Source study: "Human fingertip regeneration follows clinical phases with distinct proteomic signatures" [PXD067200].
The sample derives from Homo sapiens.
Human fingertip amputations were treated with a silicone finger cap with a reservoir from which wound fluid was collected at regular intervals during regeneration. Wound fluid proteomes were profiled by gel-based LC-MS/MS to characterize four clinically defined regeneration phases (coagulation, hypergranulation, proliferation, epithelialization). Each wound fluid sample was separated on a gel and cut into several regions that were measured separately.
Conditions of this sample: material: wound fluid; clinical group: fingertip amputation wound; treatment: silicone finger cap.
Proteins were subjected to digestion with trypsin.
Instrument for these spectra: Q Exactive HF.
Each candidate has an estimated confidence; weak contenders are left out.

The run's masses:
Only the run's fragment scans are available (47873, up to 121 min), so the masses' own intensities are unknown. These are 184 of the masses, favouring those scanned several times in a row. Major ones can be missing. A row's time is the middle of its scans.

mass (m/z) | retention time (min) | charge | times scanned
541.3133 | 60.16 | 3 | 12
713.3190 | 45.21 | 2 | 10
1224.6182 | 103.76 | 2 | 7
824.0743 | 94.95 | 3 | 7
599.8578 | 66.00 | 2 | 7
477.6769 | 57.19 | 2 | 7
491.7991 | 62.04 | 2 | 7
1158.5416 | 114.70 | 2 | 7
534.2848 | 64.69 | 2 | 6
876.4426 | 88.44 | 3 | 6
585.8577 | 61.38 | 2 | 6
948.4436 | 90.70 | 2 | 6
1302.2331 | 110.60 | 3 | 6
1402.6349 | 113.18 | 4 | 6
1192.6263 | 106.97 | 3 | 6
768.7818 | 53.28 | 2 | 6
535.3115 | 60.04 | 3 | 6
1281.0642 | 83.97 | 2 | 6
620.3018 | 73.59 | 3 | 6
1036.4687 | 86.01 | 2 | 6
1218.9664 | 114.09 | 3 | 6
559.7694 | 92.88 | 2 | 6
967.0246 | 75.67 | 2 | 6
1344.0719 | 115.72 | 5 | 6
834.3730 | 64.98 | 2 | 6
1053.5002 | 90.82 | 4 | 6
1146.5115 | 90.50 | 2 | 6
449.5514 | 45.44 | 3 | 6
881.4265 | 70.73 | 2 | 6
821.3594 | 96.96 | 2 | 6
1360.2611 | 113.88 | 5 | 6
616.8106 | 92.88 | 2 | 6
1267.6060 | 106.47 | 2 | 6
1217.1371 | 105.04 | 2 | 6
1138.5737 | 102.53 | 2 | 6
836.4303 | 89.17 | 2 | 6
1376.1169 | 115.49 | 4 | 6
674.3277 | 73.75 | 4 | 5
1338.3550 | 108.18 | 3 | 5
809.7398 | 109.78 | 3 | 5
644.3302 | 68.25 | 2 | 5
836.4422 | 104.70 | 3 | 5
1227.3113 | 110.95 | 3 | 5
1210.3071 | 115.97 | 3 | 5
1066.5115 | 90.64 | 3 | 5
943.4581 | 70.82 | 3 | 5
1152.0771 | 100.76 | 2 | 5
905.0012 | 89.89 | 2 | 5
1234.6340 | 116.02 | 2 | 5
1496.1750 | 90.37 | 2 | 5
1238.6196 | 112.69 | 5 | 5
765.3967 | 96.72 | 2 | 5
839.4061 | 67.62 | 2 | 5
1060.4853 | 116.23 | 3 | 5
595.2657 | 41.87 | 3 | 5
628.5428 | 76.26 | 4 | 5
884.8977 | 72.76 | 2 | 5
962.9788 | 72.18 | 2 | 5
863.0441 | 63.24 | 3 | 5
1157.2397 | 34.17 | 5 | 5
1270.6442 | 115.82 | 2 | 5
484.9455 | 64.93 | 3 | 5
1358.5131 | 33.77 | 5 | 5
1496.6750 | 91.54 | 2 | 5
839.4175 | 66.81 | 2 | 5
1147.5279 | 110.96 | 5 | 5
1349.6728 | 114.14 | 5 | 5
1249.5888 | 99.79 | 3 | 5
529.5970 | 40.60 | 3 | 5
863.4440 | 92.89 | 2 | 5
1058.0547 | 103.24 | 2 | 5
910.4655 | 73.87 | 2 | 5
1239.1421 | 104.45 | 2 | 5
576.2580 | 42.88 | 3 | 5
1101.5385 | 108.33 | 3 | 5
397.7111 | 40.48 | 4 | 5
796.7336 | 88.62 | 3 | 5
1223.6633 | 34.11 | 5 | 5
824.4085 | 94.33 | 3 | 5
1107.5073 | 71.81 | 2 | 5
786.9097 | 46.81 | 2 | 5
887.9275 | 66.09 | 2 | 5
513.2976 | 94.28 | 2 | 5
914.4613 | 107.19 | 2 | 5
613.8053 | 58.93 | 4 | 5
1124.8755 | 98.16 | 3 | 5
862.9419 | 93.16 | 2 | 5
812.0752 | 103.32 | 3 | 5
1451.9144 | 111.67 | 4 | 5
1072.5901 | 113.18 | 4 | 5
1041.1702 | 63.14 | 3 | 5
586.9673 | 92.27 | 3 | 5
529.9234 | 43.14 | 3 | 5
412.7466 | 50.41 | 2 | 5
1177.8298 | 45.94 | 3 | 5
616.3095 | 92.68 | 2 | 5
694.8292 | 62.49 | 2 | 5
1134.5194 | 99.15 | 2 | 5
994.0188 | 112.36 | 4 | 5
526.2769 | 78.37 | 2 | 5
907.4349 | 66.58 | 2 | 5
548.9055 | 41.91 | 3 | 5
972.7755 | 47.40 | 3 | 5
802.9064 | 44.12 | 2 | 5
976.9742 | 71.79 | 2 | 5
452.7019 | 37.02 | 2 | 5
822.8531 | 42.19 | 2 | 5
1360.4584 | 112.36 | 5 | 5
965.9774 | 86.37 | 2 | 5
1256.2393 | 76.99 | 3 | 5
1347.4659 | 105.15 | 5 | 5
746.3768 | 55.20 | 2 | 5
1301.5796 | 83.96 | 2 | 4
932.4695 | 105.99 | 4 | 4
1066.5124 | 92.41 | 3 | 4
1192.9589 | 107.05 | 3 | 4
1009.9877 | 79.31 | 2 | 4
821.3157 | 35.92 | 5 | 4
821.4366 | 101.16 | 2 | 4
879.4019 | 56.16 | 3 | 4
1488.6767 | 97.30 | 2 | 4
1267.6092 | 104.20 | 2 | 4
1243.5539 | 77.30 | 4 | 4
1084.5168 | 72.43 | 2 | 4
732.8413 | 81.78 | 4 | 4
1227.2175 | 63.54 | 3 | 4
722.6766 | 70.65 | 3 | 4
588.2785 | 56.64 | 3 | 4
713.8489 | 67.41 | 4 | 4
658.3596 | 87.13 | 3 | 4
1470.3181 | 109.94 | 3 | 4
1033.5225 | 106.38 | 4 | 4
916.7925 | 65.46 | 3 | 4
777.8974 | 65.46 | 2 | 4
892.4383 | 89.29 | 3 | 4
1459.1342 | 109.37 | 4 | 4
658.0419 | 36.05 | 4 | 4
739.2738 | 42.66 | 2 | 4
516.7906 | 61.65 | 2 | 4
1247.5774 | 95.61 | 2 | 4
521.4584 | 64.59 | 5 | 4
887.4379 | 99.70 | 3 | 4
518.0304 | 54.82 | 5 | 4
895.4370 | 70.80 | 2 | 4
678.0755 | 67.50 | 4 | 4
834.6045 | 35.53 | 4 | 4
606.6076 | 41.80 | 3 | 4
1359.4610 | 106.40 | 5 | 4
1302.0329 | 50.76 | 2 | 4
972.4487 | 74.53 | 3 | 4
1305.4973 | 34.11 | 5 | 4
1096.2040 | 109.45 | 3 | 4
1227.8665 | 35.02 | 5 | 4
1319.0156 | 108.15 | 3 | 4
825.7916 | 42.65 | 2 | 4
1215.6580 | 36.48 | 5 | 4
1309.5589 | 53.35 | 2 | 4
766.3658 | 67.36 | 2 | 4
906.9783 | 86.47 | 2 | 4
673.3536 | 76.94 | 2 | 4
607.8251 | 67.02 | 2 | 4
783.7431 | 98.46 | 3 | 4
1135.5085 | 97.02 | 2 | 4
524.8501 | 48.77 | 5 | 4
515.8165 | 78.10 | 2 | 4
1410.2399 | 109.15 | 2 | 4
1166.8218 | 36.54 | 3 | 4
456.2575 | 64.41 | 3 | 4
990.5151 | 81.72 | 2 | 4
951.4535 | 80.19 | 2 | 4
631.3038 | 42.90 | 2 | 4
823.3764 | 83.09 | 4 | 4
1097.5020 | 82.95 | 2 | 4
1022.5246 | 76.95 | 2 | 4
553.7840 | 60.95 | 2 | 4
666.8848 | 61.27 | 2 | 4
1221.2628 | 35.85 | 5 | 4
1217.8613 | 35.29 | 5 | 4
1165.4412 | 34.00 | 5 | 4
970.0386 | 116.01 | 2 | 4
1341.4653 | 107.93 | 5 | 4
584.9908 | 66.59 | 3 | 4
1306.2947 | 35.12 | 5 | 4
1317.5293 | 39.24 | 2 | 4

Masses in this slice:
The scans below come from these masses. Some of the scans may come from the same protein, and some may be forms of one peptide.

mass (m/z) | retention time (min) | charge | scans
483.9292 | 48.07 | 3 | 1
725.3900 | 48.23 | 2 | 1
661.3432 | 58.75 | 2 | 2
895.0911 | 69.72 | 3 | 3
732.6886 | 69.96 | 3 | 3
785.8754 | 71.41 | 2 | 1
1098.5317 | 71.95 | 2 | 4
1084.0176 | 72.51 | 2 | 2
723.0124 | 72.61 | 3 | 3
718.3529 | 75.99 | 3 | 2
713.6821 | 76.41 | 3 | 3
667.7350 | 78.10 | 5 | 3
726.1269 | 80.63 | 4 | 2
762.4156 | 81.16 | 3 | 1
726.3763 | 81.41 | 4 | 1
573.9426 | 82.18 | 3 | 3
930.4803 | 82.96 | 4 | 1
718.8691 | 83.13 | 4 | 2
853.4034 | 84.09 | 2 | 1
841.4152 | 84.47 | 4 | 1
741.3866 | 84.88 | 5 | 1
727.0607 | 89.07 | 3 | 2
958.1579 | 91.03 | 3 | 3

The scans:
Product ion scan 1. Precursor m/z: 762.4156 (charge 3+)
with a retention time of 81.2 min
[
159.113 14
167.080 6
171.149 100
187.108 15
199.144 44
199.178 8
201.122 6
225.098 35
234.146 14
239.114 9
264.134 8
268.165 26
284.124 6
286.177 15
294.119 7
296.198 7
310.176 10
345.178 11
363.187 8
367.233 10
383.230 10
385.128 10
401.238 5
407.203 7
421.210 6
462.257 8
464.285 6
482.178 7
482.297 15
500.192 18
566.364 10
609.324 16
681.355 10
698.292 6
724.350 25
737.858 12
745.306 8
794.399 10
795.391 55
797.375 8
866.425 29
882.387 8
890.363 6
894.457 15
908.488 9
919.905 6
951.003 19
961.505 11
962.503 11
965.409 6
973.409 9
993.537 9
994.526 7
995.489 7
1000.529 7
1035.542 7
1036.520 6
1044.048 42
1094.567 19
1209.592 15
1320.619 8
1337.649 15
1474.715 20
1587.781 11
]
Sequence: VVSVLTVLHQDWLNGK[Carbamidomethyl]EYK
Confidence in the match: 65%
Runners-up: VVSVLTVLHQDWLNGKE[Carbamidomethyl]YK (prob. 5%)
Protein: Immunoglobulin gamma-1 heavy chain (P0DOX5) (or a close relative), if the peptide is right
Labelled peaks for the first candidate:
internal-VS-CO 159.113
a2 171.149
internal-VS 187.108
b2 199.144
internal-TV 201.122
b3-H2O 268.165
b3 286.177
y2 310.176
b4-H2O 367.233
internal-SVLT 401.238
y3-H2O 421.210
y5 681.355
y11++ 737.858
y12++ 794.399
y6 795.391
y14++ 894.457
y7 908.488
y15++ 951.003
y16++ 1000.529
y17-NH3++ 1035.542
y17++ 1044.048
y8 1094.567
y9 1209.592
y10-NH3 1320.619
y10 1337.649
y11 1474.715
y12 1587.781

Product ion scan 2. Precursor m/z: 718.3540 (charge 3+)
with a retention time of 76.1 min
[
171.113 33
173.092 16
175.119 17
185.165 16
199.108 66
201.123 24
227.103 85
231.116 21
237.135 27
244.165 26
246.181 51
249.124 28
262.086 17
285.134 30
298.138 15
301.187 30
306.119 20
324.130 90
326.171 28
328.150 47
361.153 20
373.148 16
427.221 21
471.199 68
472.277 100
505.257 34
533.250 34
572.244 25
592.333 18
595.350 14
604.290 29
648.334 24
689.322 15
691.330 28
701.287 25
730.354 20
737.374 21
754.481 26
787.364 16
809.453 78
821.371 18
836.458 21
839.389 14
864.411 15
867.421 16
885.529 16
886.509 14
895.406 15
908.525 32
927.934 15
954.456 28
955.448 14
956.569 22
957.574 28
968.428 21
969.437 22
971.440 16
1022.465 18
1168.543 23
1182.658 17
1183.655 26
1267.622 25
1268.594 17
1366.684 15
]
Sequence: TPEVTC[Carbamidomethyl]VVVDVSHE[Methyl]DPEVK
Confidence in the match: 60%
Runners-up: TPEVTC[Carbamidomethyl]VVVDVSHED[Methyl]PEVK (prob. 30%)
Protein: Immunoglobulin gamma-1 heavy chain (P0DOX5) (or a close relative)
Labelled peaks for the first candidate:
a2 171.113
b2 199.108
y2 246.181
internal-PEV 326.171
b3 328.150
internal-VTC[Carbamidomethyl] 361.153
b4 427.221
y4 472.277
y6 730.354
b7 787.364
y7 867.421
y8 954.456
y10 1168.543
y11 1267.622
y12 1366.684

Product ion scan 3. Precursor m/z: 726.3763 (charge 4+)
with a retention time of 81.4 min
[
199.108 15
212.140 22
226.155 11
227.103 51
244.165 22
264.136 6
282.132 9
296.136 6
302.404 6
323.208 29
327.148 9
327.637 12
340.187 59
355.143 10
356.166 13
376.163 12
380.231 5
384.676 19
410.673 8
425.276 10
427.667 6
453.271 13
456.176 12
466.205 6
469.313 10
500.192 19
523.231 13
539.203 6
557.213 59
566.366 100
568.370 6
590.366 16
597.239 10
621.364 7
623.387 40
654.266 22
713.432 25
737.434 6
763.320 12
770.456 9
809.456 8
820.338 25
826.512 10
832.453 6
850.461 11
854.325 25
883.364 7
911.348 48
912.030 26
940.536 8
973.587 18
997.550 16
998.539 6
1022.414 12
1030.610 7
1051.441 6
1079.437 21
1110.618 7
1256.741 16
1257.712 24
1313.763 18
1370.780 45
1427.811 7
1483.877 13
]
Sequence: no peptide assigned

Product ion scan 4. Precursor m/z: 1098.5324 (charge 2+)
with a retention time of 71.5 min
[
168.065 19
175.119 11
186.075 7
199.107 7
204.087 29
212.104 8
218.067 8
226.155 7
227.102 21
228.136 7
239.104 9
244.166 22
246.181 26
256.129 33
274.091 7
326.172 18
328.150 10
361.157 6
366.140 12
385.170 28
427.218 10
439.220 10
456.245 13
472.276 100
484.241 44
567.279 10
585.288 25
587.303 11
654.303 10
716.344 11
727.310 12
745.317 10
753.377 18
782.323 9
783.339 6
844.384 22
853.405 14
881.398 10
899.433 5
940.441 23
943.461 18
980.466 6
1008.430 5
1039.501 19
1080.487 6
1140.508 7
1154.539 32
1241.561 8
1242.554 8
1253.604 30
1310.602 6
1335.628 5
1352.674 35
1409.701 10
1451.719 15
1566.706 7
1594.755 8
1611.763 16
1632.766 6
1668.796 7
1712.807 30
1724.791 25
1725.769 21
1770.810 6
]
Sequence: [Carbamidomethyl]-TPEVTC[Carbamidomethyl]VVVDVSHEDPEVK
Confidence in the match: 65%
Runners-up: TPE[Carbamidomethyl]VTC[Carbamidomethyl]VVVDVSHEDPEVK (prob. 5%)
Protein: Immunoglobulin gamma-1 heavy chain (P0DOX5) (or a close relative), if the peptide is right
Labelled peaks for the first candidate:
internal-PE-CO 199.107
internal-PE 227.102
a2 228.136
y2 246.181
b2 256.129
internal-PEV 326.172
internal-VTC[Carbamidomethyl] 361.157
b3 385.170
internal-PEVT 427.218
a4 456.245
y4 472.276
b4 484.241
b5-H2O 567.279
b5 585.288
y5 587.303
y6 716.344
b6-H2O 727.310
b6 745.317
b7 844.384
y7 853.405
y8 940.441
b8 943.461
y9 1039.501
y10 1154.539
y11 1253.604
y12-NH3 1335.628
y12 1352.674
y13 1451.719
y14-NH3 1594.755
y14 1611.763
y15 1712.807
b15 1724.791

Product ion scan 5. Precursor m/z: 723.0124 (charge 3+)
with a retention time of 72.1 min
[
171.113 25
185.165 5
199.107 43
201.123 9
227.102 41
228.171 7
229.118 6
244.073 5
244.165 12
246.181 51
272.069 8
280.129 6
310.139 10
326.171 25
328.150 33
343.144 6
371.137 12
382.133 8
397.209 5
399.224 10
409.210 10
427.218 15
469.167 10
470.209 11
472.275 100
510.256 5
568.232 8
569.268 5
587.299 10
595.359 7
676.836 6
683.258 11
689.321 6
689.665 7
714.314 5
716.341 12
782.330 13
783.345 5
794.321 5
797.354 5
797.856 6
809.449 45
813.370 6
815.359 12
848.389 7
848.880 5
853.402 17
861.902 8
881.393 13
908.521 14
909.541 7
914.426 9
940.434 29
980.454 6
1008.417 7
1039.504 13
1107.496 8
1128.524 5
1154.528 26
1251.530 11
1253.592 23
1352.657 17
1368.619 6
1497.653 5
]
Sequence: TPEVT[Formyl]C[Carbamidomethyl]VVVDVSHEDPEVK
Confidence in the match: 80%
Protein: Immunoglobulin gamma-1 heavy chain (P0DOX5) (or a close relative), if the peptide is right
Labelled peaks:
a2 171.113
b2 199.107
internal-EV-CO 201.123
internal-PE 227.102
y2-H2O 228.171
internal-EV 229.118
y2 246.181
b3-H2O 310.139
internal-PEV 326.171
b3 328.150
internal-HED 382.133
a4 399.224
b4-H2O 409.210
b4 427.218
internal-SHED 469.167
y4 472.275
y5 587.299
y12++ 676.836
internal-PEVT[Formyl]C[Carbamidomethyl]V 714.314
y6 716.341
b7-H2O 797.354
b7 815.359
y7 853.402
y15-H2O++ 861.902
b8 914.426
y8 940.434
y9 1039.504
b10 1128.524
y10 1154.528
y11 1253.592
y12 1352.657

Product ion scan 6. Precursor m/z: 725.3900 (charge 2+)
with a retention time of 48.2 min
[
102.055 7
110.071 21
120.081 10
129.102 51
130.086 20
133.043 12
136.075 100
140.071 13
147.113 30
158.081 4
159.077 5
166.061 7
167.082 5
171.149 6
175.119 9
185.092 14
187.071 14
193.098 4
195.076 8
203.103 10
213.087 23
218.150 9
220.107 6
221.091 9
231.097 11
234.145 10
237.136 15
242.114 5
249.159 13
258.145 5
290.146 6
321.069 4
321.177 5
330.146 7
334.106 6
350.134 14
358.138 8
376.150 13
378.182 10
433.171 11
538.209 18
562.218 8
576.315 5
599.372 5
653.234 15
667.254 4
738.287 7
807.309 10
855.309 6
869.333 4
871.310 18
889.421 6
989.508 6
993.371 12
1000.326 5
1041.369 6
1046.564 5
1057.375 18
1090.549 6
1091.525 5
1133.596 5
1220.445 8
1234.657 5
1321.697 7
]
Sequence: KSTSGGTAALGC[Carbamidomethyl]LVK
Confidence in the match: 90%
Protein: Immunoglobulin gamma-1 heavy chain (P0DOX5) (or a close relative)
Labelled peaks:
y1-H2O 129.102
y1-NH3 130.086
C(cam) immonium 133.043
y1 147.113
y5 576.315
y11 1046.564
b12 1091.525
y12 1133.596
y13 1234.657

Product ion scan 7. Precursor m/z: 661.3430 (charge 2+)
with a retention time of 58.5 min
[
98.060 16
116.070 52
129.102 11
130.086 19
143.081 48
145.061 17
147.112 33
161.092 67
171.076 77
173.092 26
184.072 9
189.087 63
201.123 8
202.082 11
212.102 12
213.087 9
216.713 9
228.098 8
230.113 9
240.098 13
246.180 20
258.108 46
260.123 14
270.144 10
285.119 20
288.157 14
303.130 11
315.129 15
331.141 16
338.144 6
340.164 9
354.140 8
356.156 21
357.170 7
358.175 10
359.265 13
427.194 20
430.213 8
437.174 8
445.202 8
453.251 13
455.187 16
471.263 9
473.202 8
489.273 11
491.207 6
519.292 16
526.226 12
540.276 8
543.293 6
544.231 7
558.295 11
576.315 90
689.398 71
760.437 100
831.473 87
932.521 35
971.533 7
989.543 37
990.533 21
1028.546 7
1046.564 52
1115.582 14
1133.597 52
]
Against scan 6, the neutral mass is about 128.09 Da lighter. Recurring here: that scan's y1, y5, y11 and y12.
Sequence: STSGGTAALGC[Carbamidomethyl]LVK
Confidence in the match: 99%
Protein: Immunoglobulin gamma-1 heavy chain (P0DOX5) (or a close relative)
Labelled peaks:
y1-H2O 129.102
y1-NH3 130.086
internal-AA 143.081
internal-SG 145.061
y1 147.112
a2 161.092
b2-H2O 171.076
internal-TA 173.092
internal-SGG-H2O 184.072
b2 189.087
internal-SGG 202.082
internal-GTA-H2O 212.102
internal-GTA 230.113
y2 246.180
b3-H2O 258.108
internal-TSGG 303.130
b4-H2O 315.129
internal-LGC[Carbamidomethyl] 331.141
y3 359.265
internal-GC[Carbamidomethyl]LV 430.213
b6-H2O 473.202
b6 491.207
y4 519.292
b7-H2O 544.231
y12-H2O++ 558.295
y5 576.315
y6 689.398
y7 760.437
y8 831.473
y9 932.521
y10-H2O 971.533
y10 989.543
y11-H2O 1028.546
y11 1046.564
y12-H2O 1115.582
y12 1133.597

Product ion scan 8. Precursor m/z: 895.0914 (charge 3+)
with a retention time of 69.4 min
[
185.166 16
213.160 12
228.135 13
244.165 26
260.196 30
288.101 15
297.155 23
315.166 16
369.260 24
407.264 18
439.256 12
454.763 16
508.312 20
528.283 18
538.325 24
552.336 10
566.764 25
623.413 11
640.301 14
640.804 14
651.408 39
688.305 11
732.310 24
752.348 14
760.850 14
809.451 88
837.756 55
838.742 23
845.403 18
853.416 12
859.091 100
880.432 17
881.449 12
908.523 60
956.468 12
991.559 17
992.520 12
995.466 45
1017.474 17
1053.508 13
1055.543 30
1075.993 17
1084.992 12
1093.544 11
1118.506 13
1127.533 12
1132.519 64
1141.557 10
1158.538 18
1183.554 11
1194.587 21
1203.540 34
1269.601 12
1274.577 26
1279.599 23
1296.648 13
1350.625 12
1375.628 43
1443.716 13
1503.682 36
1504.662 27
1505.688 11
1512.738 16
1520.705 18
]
Sequence: NTLYLNM[Oxidation]NSLRPEDTAVYYC[Carbamidomethyl]AR isolated at M+3
Confidence in the match: 40%
Protein: Immunoglobulin gamma-1 heavy chain (P0DOX5), if the peptide is right
Labelled peaks:
y5 732.310
y9 1118.506
y21-H2O++ 1274.577

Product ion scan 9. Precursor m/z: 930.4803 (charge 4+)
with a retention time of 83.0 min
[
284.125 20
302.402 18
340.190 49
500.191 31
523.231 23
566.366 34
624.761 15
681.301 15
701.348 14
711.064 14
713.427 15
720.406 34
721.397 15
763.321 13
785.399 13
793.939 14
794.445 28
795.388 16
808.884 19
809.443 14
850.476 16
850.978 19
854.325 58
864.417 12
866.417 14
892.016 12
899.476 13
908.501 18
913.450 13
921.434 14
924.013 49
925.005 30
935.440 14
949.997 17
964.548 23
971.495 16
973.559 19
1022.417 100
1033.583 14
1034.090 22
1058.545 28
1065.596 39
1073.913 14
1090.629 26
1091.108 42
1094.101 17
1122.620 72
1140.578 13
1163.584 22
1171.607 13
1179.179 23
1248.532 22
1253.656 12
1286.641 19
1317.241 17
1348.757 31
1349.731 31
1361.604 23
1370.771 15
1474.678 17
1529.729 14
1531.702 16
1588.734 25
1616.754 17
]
Sequence: THTC[Carbamidomethyl]PPC[Carbamidomethyl]PAPELLGGPSVFLFPPKPK[Carboxymethyl]DTLMISR
Confidence in the match: 20%
Runners-up: THTC[Carbamidomethyl]PPC[Carbamidomethyl]PAPELLGGPSVFLFPPK[Carboxymethyl]PKDTLMISR (prob. 15%)
Protein: Immunoglobulin gamma-1 heavy chain (P0DOX5) (or a close relative), if the peptide is right
Labelled peaks for the first candidate:
internal-PEL 340.190
b4 500.191
internal-PPC[Carbamidomethyl]PA 523.231
b11++ 624.761
b12++ 681.301
y18+++ 711.064
y6 720.406
y13++ 794.445
y14++ 850.978
b7 854.325
b9 1022.417
y29+++ 1073.913
b11 1248.532
b12 1361.604
b13 1474.678
b14 1531.702
b15 1588.734

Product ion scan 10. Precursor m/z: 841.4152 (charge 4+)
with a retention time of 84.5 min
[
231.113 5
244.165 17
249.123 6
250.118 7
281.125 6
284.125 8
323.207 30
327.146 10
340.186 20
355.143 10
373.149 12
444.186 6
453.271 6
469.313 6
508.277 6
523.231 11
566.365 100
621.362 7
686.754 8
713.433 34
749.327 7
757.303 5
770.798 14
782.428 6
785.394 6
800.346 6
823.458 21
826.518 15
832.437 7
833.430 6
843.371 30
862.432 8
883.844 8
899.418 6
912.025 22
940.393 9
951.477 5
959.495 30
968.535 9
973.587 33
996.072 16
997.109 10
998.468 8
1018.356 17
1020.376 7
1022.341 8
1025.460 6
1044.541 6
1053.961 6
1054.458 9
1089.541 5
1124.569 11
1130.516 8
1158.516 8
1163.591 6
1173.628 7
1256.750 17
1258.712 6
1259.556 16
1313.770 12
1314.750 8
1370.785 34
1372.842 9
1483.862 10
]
Sequence: S[Formyl]C[Carbamidomethyl]DKTHTC[Carbamidomethyl]PPC[Carbamidomethyl]PAPELLGGPSVFLFPPKPK
Confidence in the match: 35%
Runners-up: SC[Carbamidomethyl]DKT[Formyl]HTC[Carbamidomethyl]PPC[Carbamidomethyl]PAPELLGGPSVFLFPPKPK (prob. 25%); [Formyl]-SC[Carbamidomethyl]DKTHTC[Carbamidomethyl]PPC[Carbamidomethyl]PAPELLGGPSVFLFPPKPK (prob. 15%); SC[Carbamidomethyl]DKTHT[Formyl]C[Carbamidomethyl]PPC[Carbamidomethyl]PAPELLGGPSVFLFPPKPK (prob. 10%)
Protein: Immunoglobulin gamma-1 heavy chain (P0DOX5) (or a close relative)
Labelled peaks for the first candidate:
y2 244.165
internal-PPK 323.207
internal-PEL 340.186
internal-C[Carbamidomethyl]PP 355.143
internal-PELL 453.271
y4 469.313
internal-PAPEL 508.277
internal-PPC[Carbamidomethyl]PA 523.231
y5 566.365
internal-PAPELL 621.362
b11++ 686.754
y6 713.433
b6 757.303
b13++ 770.798
y22+++ 782.428
y7 826.518
b15++ 883.844
y17++ 912.025
b16++ 940.393
y8 973.587
y19++ 996.072
b8 1018.356
b18++ 1025.460
b19++ 1053.961
b19++ M+1 1054.458
y11 1256.750
y12 1313.770
y13 1370.785
y14 1483.862

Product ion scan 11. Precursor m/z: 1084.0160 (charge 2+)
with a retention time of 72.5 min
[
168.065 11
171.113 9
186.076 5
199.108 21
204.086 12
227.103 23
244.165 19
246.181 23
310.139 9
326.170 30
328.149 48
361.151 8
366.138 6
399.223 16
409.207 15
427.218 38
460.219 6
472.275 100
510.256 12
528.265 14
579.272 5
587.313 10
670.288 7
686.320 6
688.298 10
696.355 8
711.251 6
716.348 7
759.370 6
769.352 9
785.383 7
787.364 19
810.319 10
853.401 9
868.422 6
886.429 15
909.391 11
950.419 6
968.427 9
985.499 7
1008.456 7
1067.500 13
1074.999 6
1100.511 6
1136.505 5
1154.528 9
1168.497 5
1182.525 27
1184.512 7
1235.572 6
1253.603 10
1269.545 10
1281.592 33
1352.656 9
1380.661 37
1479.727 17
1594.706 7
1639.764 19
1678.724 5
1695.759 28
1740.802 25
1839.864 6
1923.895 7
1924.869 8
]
Sequence: TPEVTC[Carbamidomethyl]VVVDVS[Formyl]HEDPEVK
Confidence in the match: 90%
Protein: Immunoglobulin gamma-1 heavy chain (P0DOX5) (or a close relative)
Labelled peaks:
a2 171.113
b2 199.108
internal-PE 227.103
y2 246.181
b3-H2O 310.139
internal-PEV 326.170
b3 328.149
internal-VTC[Carbamidomethyl] 361.151
a4 399.223
b4-H2O 409.207
b4 427.218
internal-VTC[Carbamidomethyl]V 460.219
y4 472.275
b5-H2O 510.256
b5 528.265
b6-H2O 670.288
internal-PEVTC[Carbamidomethyl]V 686.320
b6 688.298
y6 716.348
a7 759.370
b7-H2O 769.352
b7 787.364
y7 853.401
b8-H2O 868.422
b8 886.429
y8-H2O 950.419
y8 968.427
b9 985.499
y9 1067.500
precursor-H2O++ 1074.999
b10 1100.511
y10 1182.525
y11 1281.592
y12 1380.661
y13 1479.727
y14 1639.764
b15 1695.759
y15 1740.802
y16 1839.864

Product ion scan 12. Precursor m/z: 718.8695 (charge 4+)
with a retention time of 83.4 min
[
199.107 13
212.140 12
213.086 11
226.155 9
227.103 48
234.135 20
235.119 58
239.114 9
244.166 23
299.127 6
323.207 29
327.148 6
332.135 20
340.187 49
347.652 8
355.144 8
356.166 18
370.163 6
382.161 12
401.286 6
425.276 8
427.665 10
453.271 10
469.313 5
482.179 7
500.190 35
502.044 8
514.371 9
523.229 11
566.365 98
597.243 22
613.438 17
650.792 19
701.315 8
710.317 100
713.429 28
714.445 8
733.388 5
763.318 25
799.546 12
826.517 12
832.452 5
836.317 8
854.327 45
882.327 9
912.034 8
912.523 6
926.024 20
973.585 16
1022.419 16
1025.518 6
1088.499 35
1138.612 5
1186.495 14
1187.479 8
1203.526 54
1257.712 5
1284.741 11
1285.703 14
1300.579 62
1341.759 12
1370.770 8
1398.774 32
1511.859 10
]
Sequence: THTC[Carbamidomethyl]PPC[Carbamidomethyl]PAPELLGGPS[Formyl]VFLFPPKPK
Confidence in the match: 85%
Protein: Immunoglobulin gamma-1 heavy chain (P0DOX5) (or a close relative)
Labelled peaks:
y2-H2O 226.155
b2 239.114
y2 244.166
b5++ 299.127
internal-PPK 323.207
internal-PEL 340.187
b6++ 347.652
internal-C[Carbamidomethyl]PP 355.144
b7++ 427.665
internal-PELL 453.271
y4 469.313
b4-H2O 482.179
b4 500.190
internal-PPC[Carbamidomethyl]PA 523.229
y5 566.365
b5 597.243
y6 713.429
y7 826.517
b7-H2O 836.317
b7 854.327
y17++ 926.024
y8 973.585
b9 1022.419
y21++ 1138.612
y11 1284.741
y12 1341.759
y13 1398.774
y14 1511.859

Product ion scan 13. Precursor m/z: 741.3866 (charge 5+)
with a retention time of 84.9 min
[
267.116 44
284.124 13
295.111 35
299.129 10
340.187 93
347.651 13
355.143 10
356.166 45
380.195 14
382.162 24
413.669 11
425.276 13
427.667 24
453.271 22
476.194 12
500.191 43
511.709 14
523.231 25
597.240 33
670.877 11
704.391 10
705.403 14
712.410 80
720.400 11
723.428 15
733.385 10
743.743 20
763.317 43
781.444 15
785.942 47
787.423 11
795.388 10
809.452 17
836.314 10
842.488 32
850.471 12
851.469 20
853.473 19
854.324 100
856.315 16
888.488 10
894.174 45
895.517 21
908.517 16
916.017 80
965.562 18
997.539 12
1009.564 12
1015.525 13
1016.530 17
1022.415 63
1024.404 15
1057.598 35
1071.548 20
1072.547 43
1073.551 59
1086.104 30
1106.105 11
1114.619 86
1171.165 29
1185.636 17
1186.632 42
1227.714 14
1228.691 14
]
Sequence: THTC[Carbamidomethyl]PPC[Carbamidomethyl]PAPELLGGPSVFLFPPK[Acetyl]PKDTLMISR
Confidence in the match: 15%
Runners-up: THTC[Carbamidomethyl]PPC[Carbamidomethyl]PAPELLGGPSVFLFPPKPK[Acetyl]DTLMISR (prob. 10%)
Protein: Immunoglobulin gamma-1 heavy chain (P0DOX5) (or a close relative), if the peptide is right
Labelled peaks for the first candidate:
b5++ 299.129
internal-PEL 340.187
b6++ 347.651
internal-C[Carbamidomethyl]PP 355.143
b7++ 427.667
internal-PELL 453.271
b8++ 476.194
b4 500.191
b9++ 511.709
internal-PPC[Carbamidomethyl]PA 523.231
b5 597.240
y12-NH3++ 704.391
y6 720.400
y20+++ 743.743
y21+++ 781.444
b7-H2O 836.314
b7 854.324
y17++ 1009.564
b9 1022.415
y20-H2O++ 1106.105

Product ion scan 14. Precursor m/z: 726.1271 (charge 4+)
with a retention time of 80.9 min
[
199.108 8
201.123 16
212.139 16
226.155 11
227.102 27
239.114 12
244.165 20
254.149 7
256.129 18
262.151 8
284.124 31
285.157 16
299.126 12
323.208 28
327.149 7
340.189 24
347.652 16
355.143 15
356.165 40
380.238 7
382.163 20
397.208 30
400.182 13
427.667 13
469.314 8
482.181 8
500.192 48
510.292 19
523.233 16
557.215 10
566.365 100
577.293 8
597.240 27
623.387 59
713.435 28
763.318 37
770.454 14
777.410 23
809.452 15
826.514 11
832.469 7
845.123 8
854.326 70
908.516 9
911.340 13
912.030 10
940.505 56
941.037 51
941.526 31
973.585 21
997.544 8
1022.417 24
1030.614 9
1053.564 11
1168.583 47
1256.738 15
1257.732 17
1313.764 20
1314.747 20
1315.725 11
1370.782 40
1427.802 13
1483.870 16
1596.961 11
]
Relative to scan 12, the neutral mass is about 29.03 Da heavier. The peaks in common include that scan's b7++, b9, y2, y4, y5, y6, y7 and y8. Shifted by that mass: scan 12's y11 to 1313.764 (y12 here), y12 to 1370.782 (y13 here).
Sequence: THTC[Carbamidomethyl]PPC[Carbamidomethyl]PAPE[Carbamidomethyl]LLGGPSVFLFPPKPK
Confidence in the match: 70%
Protein: Immunoglobulin gamma-1 heavy chain (P0DOX5) (or a close relative), if the peptide is right
Labelled peaks:
y2-H2O 226.155
b2 239.114
y2 244.165
internal-PE[Carbamidomethyl]-CO 256.129
internal-PE[Carbamidomethyl] 284.124
b5++ 299.126
internal-PPK 323.208
b6++ 347.652
internal-C[Carbamidomethyl]PP 355.143
internal-PE[Carbamidomethyl]L 397.208
b7++ 427.667
y4 469.314
b4-H2O 482.181
b4 500.192
internal-PE[Carbamidomethyl]LL 510.292
internal-PPC[Carbamidomethyl]PA 523.233
y5 566.365
b5 597.240
y6 713.435
y7 826.514
b7 854.326
y8 973.585
b9 1022.417
y11 1256.738
y11 M+1 1257.732
y12 1313.764
y13 1370.782
y14 1483.870
y15 1596.961

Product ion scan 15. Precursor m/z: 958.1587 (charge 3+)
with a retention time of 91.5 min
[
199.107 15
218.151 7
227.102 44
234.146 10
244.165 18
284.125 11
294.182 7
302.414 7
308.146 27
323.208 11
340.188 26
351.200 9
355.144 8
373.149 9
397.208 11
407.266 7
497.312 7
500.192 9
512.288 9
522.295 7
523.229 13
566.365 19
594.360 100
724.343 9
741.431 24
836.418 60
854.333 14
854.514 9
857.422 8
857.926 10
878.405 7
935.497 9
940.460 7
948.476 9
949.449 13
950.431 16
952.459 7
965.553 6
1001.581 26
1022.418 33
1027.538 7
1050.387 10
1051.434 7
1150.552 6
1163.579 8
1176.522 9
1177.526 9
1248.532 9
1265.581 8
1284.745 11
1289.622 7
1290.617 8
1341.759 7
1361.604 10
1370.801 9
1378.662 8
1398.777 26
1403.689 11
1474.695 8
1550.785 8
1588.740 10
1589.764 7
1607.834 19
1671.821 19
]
Same neutral mass as scan 12, at another charge, but 8 min later. A modification may sit on another residue here, which would move the fragments between the two sites. The peaks in common include scan 12's b4, b7, b9, y2, y11, y12 and y13.
Sequence: THTC[Carbamidomethyl]PPC[Carbamidomethyl]PAPELLGGPSVFLFPPK[Formyl]PK
Confidence in the match: 90%
Protein: Immunoglobulin gamma-1 heavy chain (P0DOX5) (or a close relative)
Labelled peaks:
y2 244.165
internal-PEL 340.188
internal-C[Carbamidomethyl]PP 355.144
y4 497.312
b4 500.192
y5 594.360
y6 741.431
b7 854.333
y7 854.514
y8 1001.581
b9 1022.418
b11 1248.532
y11 1284.745
y12 1341.759
b12 1361.604
y13 1398.777
b13 1474.695
b15 1588.740

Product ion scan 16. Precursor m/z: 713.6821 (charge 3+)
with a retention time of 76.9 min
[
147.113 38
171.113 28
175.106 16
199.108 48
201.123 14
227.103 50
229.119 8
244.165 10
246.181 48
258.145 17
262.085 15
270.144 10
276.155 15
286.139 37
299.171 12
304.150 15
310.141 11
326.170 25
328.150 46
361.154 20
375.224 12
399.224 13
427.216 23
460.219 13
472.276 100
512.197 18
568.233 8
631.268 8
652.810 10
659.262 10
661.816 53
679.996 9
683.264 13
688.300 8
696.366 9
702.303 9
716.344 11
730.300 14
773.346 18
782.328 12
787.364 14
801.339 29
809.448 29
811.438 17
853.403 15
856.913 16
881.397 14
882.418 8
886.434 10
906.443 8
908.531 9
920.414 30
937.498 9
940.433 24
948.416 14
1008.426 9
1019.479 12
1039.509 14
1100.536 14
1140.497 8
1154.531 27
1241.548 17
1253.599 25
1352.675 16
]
Against scan 11, the neutral mass is about 27.99 Da lighter. The peaks in common include that scan's b6, b7, b8, b10, y2, y4, y6 and y7. Shifted by that mass: that scan's y8 to 940.433, y9 to 1039.509, y10 to 1154.531, y11 to 1253.599, y12 to 1352.675.
Sequence: TPEVTC[Carbamidomethyl]VVVDVSHEDPEVK
Confidence in the match: 99%
Protein: Immunoglobulin gamma-1 heavy chain (P0DOX5) (or a close relative)
Labelled peaks:
y1 147.113
a2 171.113
b2 199.108
internal-VT 201.123
internal-PE 227.103
internal-EV 229.119
y2 246.181
internal-TC[Carbamidomethyl] 262.085
b3-H2O 310.141
internal-PEV 326.170
b3 328.150
internal-VTC[Carbamidomethyl] 361.154
y3 375.224
a4 399.224
b4 427.216
internal-VTC[Carbamidomethyl]V 460.219
y4 472.276
y18+++ 679.996
b6 688.300
y6 716.344
b7 787.364
y7 853.403
y15++ 856.913
b8 886.434
y16++ 906.443
y8 940.433
y9 1039.509
b10 1100.536
y10 1154.531
y11 1253.599
y12 1352.675

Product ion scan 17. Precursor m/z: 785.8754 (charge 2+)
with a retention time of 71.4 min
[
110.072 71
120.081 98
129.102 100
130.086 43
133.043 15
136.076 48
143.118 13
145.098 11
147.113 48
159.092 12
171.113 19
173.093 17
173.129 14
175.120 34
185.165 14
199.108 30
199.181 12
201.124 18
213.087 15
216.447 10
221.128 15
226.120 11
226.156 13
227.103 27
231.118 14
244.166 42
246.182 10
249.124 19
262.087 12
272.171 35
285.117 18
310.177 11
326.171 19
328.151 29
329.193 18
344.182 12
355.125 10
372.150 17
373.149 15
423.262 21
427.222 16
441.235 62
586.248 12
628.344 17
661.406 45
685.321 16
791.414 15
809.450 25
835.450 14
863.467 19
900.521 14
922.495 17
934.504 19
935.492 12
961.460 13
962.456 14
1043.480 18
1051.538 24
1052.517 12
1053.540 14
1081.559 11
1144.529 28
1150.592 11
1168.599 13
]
Against scan 16, the neutral mass is about 568.29 Da lighter. The peaks in common include that scan's b2, b3 and b4. Shifted by that mass: that scan's y7 to 285.117 (y2 here), y8 to 372.150 (y3 here), y10 to 586.248 (y5 here), y11 to 685.321 (y6 here).
Sequence: TPEVTC[Carbamidomethyl]VVVDVSHE
Confidence in the match: 99%
Protein: Immunoglobulin gamma-1 heavy chain (P0DOX5) (or a close relative)
Labelled peaks:
H immonium 110.072
C(cam) immonium 133.043
a2 171.113
b2 199.108
y2 285.117
b3 328.151
y3 372.150
b4 427.222
y5 586.248
y6 685.321
y9 1043.480
y10 1144.529

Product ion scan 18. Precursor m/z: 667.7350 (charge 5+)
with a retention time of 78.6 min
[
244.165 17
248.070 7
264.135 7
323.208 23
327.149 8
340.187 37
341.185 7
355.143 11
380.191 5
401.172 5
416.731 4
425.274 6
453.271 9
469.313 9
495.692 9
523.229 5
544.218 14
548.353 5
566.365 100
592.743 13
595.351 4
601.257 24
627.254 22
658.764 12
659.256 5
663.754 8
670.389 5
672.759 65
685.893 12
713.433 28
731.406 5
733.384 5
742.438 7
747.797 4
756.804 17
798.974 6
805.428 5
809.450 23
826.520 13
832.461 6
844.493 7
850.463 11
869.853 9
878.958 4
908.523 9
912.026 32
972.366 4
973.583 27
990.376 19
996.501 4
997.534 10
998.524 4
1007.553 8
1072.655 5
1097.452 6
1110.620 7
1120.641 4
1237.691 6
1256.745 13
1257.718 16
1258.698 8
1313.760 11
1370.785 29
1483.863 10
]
Against scan 12, the neutral mass is about 462.19 Da heavier. Recurring here: that scan's y2, y4, y5, y6, y7 and y8.
Sequence: SC[Carbamidomethyl]DKTHTC[Carbamidomethyl]PPC[Carbamidomethyl]PAPELLGGPSVFLFPPKPK
Confidence in the match: 99%
Protein: Immunoglobulin gamma-1 heavy chain (P0DOX5) (or a close relative)
Labelled peaks:
y2 244.165
b2 248.070
internal-PPK 323.208
internal-PEL 340.187
internal-C[Carbamidomethyl]PP 355.143
internal-PELL 453.271
y4 469.313
b8++ 495.692
b9++ 544.218
y5 566.365
b10++ 592.743
b11-H2O++ 663.754
b11++ 672.759
y13++ 685.893
y6 713.433
y14++ 742.438
b13-H2O++ 747.797
b13++ 756.804
y15++ 798.974
y7 826.520
b15++ 869.853
y17++ 912.026
b8-H2O 972.366
y8 973.583
b8 990.376
y9 1072.655
y11 1256.745
y12 1313.760
y13 1370.785
y14 1483.863

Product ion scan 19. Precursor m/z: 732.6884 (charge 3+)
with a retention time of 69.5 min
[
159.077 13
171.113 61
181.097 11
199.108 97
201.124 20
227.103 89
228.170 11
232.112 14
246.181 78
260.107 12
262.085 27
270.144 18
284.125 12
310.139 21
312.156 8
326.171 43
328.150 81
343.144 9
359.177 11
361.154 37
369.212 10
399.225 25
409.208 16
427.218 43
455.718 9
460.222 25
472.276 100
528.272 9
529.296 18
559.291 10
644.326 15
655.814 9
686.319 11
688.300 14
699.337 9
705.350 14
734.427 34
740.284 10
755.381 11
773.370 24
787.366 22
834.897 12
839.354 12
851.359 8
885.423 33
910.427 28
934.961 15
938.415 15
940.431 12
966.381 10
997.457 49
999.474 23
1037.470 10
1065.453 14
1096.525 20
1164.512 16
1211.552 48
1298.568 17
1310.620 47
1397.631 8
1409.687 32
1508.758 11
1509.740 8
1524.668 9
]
Compared with scan 16, this peptide measures about 57.02 Da heavier. Shared peaks include that scan's b2, b3, b4, b6, b7, y2 and y4. Moved by the same mass: that scan's y6 to 773.370, y7 to 910.427, y8 to 997.457, y9 to 1096.525, y10 to 1211.552.
Sequence: TPEVTC[Carbamidomethyl]VVVDVSHED[Carbamidomethyl]PEVK
Confidence in the match: 60%
Runners-up: TPEVTC[Carbamidomethyl]VVVDVSHEDPE[Carbamidomethyl]VK (prob. 10%)
Protein: Immunoglobulin gamma-1 heavy chain (P0DOX5) (or a close relative), if the peptide is right
Labelled peaks for the first candidate:
a2 171.113
b2-H2O 181.097
b2 199.108
internal-VT 201.124
internal-PE 227.103
y2-H2O 228.170
internal-C[Carbamidomethyl]V-CO 232.112
y2 246.181
internal-C[Carbamidomethyl]V 260.107
internal-TC[Carbamidomethyl] 262.085
b3-H2O 310.139
internal-PEV 326.171
b3 328.150
internal-VTC[Carbamidomethyl]-H2O 343.144
internal-C[Carbamidomethyl]VV 359.177
internal-VTC[Carbamidomethyl] 361.154
a4 399.225
b4-H2O 409.208
b4 427.218
y7++ 455.718
internal-VTC[Carbamidomethyl]V 460.222
y4 472.276
y5 644.326
y11++ 655.814
internal-PEVTC[Carbamidomethyl]V 686.319
b6 688.300
y12++ 705.350
y6 773.370
b7 787.366
y14++ 834.897
y15++ 885.423
y7 910.427
y16++ 934.961
y8 997.457
y17++ 999.474
y9 1096.525
y10 1211.552
y11 1310.620
y12 1409.687
y13 1508.758

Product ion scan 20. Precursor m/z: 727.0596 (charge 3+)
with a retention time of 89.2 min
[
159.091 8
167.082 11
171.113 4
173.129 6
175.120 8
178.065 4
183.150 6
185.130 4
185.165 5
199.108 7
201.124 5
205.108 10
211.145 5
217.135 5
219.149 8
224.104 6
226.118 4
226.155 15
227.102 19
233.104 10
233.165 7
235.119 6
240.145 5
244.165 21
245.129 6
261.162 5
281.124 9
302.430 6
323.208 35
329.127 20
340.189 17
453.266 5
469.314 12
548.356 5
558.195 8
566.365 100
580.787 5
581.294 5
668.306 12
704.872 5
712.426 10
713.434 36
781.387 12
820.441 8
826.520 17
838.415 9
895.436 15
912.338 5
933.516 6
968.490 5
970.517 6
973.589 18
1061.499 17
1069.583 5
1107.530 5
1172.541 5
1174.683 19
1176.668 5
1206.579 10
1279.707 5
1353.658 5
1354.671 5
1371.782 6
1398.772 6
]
Relative to scan 12, this peptide measures about 693.29 Da lighter. Shared peaks include scan 12's y2, y4, y5, y6, y7, y8 and y13. Moved by the same mass: that scan's b9 to 329.127 (b3 here).
Sequence: C[Carbamidomethyl]PAPELLGGPS[Formyl]VFLFPPKPK
Confidence in the match: 85%
Protein: Immunoglobulin gamma-1 heavy chain (P0DOX5) (or a close relative)
Labelled peaks:
internal-LG 171.113
internal-PE-CO 199.108
internal-FP-CO 217.135
y2-H2O 226.155
internal-PE 227.102
internal-FL-CO 233.165
y2 244.165
internal-FP 245.129
internal-FL 261.162
internal-PPK 323.208
b3 329.127
internal-PEL 340.189
y4 469.314
y5 566.365
b6 668.306
y6 713.434
b7 781.387
y7 826.520
b8 838.415
b9 895.436
b18++ 968.490
y8 973.589
b11 1107.530
b12 1206.579
b13 1353.658
b13 M+1 1354.671
y13 1398.772

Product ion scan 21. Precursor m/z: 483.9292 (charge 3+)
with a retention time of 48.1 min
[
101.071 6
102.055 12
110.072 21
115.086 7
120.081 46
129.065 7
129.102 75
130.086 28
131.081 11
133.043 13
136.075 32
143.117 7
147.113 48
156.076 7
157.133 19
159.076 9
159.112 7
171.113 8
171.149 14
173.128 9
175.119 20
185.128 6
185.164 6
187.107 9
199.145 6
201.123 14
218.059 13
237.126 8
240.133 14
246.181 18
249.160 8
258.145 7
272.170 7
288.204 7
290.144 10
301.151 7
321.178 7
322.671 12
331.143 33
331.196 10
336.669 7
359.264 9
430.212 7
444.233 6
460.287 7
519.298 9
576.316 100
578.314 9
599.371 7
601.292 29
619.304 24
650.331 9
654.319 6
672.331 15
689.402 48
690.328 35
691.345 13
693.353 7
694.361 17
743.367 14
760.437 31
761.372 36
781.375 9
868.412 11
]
Compared with scan 7, the neutral mass is about 128.09 Da heavier. Recurring here: that scan's y1, y2, y3, y4, y5, y6 and y7. Moved by the same mass: that scan's b6 to 619.304 (b7 here).
Sequence: KSTSGGTAALGC[Carbamidomethyl]LVK
Confidence in the match: 99%
Protein: Immunoglobulin gamma-1 heavy chain (P0DOX5) (or a close relative)
Labelled peaks:
y1-H2O 129.102
y1-NH3 130.086
C(cam) immonium 133.043
y1 147.113
y2 246.181
b7-H2O++ 301.151
internal-LGC[Carbamidomethyl] 331.143
b8-H2O++ 336.669
y3 359.264
internal-GC[Carbamidomethyl]LV 430.212
y4 519.298
y5 576.316
b7-H2O 601.292
b7 619.304
b8-H2O 672.331
y6 689.402
b9-H2O 743.367
y7 760.437
b9 761.372

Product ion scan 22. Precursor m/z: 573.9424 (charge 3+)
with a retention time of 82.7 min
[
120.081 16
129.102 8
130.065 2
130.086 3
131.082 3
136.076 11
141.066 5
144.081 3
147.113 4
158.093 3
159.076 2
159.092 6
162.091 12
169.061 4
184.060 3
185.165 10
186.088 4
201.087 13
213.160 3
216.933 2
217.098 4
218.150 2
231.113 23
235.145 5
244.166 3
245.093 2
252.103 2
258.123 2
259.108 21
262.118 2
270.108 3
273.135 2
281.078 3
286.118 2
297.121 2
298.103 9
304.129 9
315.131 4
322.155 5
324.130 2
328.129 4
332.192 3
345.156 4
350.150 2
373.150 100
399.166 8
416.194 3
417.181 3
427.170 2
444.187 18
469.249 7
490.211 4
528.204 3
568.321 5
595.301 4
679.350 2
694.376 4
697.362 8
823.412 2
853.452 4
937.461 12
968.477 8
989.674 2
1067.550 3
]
Sequence: [Acetyl]-FNWYVDGVEVHNAK
Confidence in the match: 85%
Protein: Immunoglobulin gamma-1 heavy chain (P0DOX5) (or a close relative)
Labelled peaks:
F immonium 120.081
y1-H2O 129.102
y1-NH3 130.086
Y immonium 136.076
y1 147.113
W immonium 159.092
a1 162.091
y2 218.150
b2-H2O 286.118
b2 304.129
y3 332.192
y4 469.249
b3 490.211
y5 568.321
y6-H2O 679.350
y6 697.362
y8 853.452
y9 968.477
y10 1067.550

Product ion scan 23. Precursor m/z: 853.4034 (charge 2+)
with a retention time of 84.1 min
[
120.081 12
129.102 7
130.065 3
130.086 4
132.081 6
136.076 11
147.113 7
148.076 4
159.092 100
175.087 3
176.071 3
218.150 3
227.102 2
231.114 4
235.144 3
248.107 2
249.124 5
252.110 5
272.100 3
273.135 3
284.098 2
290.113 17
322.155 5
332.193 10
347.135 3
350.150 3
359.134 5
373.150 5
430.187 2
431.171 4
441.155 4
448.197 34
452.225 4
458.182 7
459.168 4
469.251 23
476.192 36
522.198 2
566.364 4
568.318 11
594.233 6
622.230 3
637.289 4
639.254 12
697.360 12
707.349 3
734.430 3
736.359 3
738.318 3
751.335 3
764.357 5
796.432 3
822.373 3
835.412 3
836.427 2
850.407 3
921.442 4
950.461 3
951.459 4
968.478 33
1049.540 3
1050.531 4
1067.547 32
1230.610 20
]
Relative to scan 22, this peptide measures about 14.01 Da lighter. The peaks in common include that scan's y1, y2, y3, y4, y5, y6, y9 and y10. Moved by the same mass: scan 22's b2 to 290.113, b3 to 476.192.
Sequence: [Formyl]-FNWYVDGVEVHNAK
Confidence in the match: 85%
Protein: Immunoglobulin gamma-1 heavy chain (P0DOX5) (or a close relative)
Labelled peaks:
F immonium 120.081
y1-H2O 129.102
y1-NH3 130.086
Y immonium 136.076
y1 147.113
a1 148.076
W immonium 159.092
b1 176.071
y2 218.150
internal-HN 252.110
b2-H2O 272.100
b2 290.113
internal-WY-CO 322.155
y3 332.193
internal-WY 350.150
a3 448.197
y4-NH3 452.225
b3-H2O 458.182
b3-NH3 459.168
y4 469.251
b3 476.192
y5 568.318
b4-NH3 622.230
b4 639.254
y6 697.360
b5 738.318
y7 796.432
y8-NH3 836.427
y9-H2O 950.461
y9-NH3 951.459
y9 968.478
y10-H2O 1049.540
y10 1067.547
y11 1230.610

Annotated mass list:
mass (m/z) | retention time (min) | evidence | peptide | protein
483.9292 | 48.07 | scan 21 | KSTSGGTAALGC[Carbamidomethyl]LVK | Immunoglobulin gamma-1 heavy chain (P0DOX5) (or a close relative)
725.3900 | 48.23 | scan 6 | KSTSGGTAALGC[Carbamidomethyl]LVK | Immunoglobulin gamma-1 heavy chain (P0DOX5) (or a close relative)
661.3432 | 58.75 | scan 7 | STSGGTAALGC[Carbamidomethyl]LVK | Immunoglobulin gamma-1 heavy chain (P0DOX5) (or a close relative)
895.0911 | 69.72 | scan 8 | NTLYLNM[Oxidation]NSLRPEDTAVYYC[Carbamidomethyl]AR isolated at M+3 (only a guess) | Immunoglobulin gamma-1 heavy chain (P0DOX5), if the peptide is right
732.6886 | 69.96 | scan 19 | TPEVTC[Carbamidomethyl]VVVDVSHED[Carbamidomethyl]PEVK (uncertain) | Immunoglobulin gamma-1 heavy chain (P0DOX5) (or a close relative), if the peptide is right
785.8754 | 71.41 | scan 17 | TPEVTC[Carbamidomethyl]VVVDVSHE | Immunoglobulin gamma-1 heavy chain (P0DOX5) (or a close relative)
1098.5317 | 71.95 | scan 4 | [Carbamidomethyl]-TPEVTC[Carbamidomethyl]VVVDVSHEDPEVK (uncertain) | Immunoglobulin gamma-1 heavy chain (P0DOX5) (or a close relative), if the peptide is right
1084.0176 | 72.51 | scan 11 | TPEVTC[Carbamidomethyl]VVVDVS[Formyl]HEDPEVK | Immunoglobulin gamma-1 heavy chain (P0DOX5) (or a close relative)
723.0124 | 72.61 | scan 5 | TPEVT[Formyl]C[Carbamidomethyl]VVVDVSHEDPEVK (uncertain) | Immunoglobulin gamma-1 heavy chain (P0DOX5) (or a close relative), if the peptide is right
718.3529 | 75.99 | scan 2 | TPEVTC[Carbamidomethyl]VVVDVSHE[Methyl]DPEVK (site uncertain) | Immunoglobulin gamma-1 heavy chain (P0DOX5) (or a close relative)
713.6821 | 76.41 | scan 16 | TPEVTC[Carbamidomethyl]VVVDVSHEDPEVK | Immunoglobulin gamma-1 heavy chain (P0DOX5) (or a close relative)
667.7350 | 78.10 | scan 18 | SC[Carbamidomethyl]DKTHTC[Carbamidomethyl]PPC[Carbamidomethyl]PAPELLGGPSVFLFPPKPK | Immunoglobulin gamma-1 heavy chain (P0DOX5) (or a close relative)
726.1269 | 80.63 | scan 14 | THTC[Carbamidomethyl]PPC[Carbamidomethyl]PAPE[Carbamidomethyl]LLGGPSVFLFPPKPK (uncertain) | Immunoglobulin gamma-1 heavy chain (P0DOX5) (or a close relative), if the peptide is right
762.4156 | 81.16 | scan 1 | VVSVLTVLHQDWLNGK[Carbamidomethyl]EYK (uncertain) | Immunoglobulin gamma-1 heavy chain (P0DOX5) (or a close relative), if the peptide is right
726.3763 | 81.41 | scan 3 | no label | -
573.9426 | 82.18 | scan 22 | [Acetyl]-FNWYVDGVEVHNAK | Immunoglobulin gamma-1 heavy chain (P0DOX5) (or a close relative)
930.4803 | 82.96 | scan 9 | THTC[Carbamidomethyl]PPC[Carbamidomethyl]PAPELLGGPSVFLFPPKPK[Carboxymethyl]DTLMISR (only a guess) | Immunoglobulin gamma-1 heavy chain (P0DOX5) (or a close relative), if the peptide is right
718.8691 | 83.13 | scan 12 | THTC[Carbamidomethyl]PPC[Carbamidomethyl]PAPELLGGPS[Formyl]VFLFPPKPK | Immunoglobulin gamma-1 heavy chain (P0DOX5) (or a close relative)
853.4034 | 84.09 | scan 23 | [Formyl]-FNWYVDGVEVHNAK | Immunoglobulin gamma-1 heavy chain (P0DOX5) (or a close relative)
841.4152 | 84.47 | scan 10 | S[Formyl]C[Carbamidomethyl]DKTHTC[Carbamidomethyl]PPC[Carbamidomethyl]PAPELLGGPSVFLFPPKPK (site uncertain) | Immunoglobulin gamma-1 heavy chain (P0DOX5) (or a close relative)
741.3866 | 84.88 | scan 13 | THTC[Carbamidomethyl]PPC[Carbamidomethyl]PAPELLGGPSVFLFPPK[Acetyl]PKDTLMISR (only a guess) | Immunoglobulin gamma-1 heavy chain (P0DOX5) (or a close relative), if the peptide is right
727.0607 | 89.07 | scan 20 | C[Carbamidomethyl]PAPELLGGPS[Formyl]VFLFPPKPK | Immunoglobulin gamma-1 heavy chain (P0DOX5) (or a close relative)
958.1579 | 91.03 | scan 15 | THTC[Carbamidomethyl]PPC[Carbamidomethyl]PAPELLGGPSVFLFPPK[Formyl]PK | Immunoglobulin gamma-1 heavy chain (P0DOX5) (or a close relative)

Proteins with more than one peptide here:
- Scans 2, 6, 7, 10, 11, 12, 15, 16, 17, 18, 20, 21, 22 and 23: 8 peptides of Immunoglobulin gamma-1 heavy chain (P0DOX5). These scans cover residues 135-149, 221-250 and 258-290 of its 449 residues. Each could also come from a close relative. Scans 1, 4, 5, 8, 9, 13, 14 and 19 may belong here too.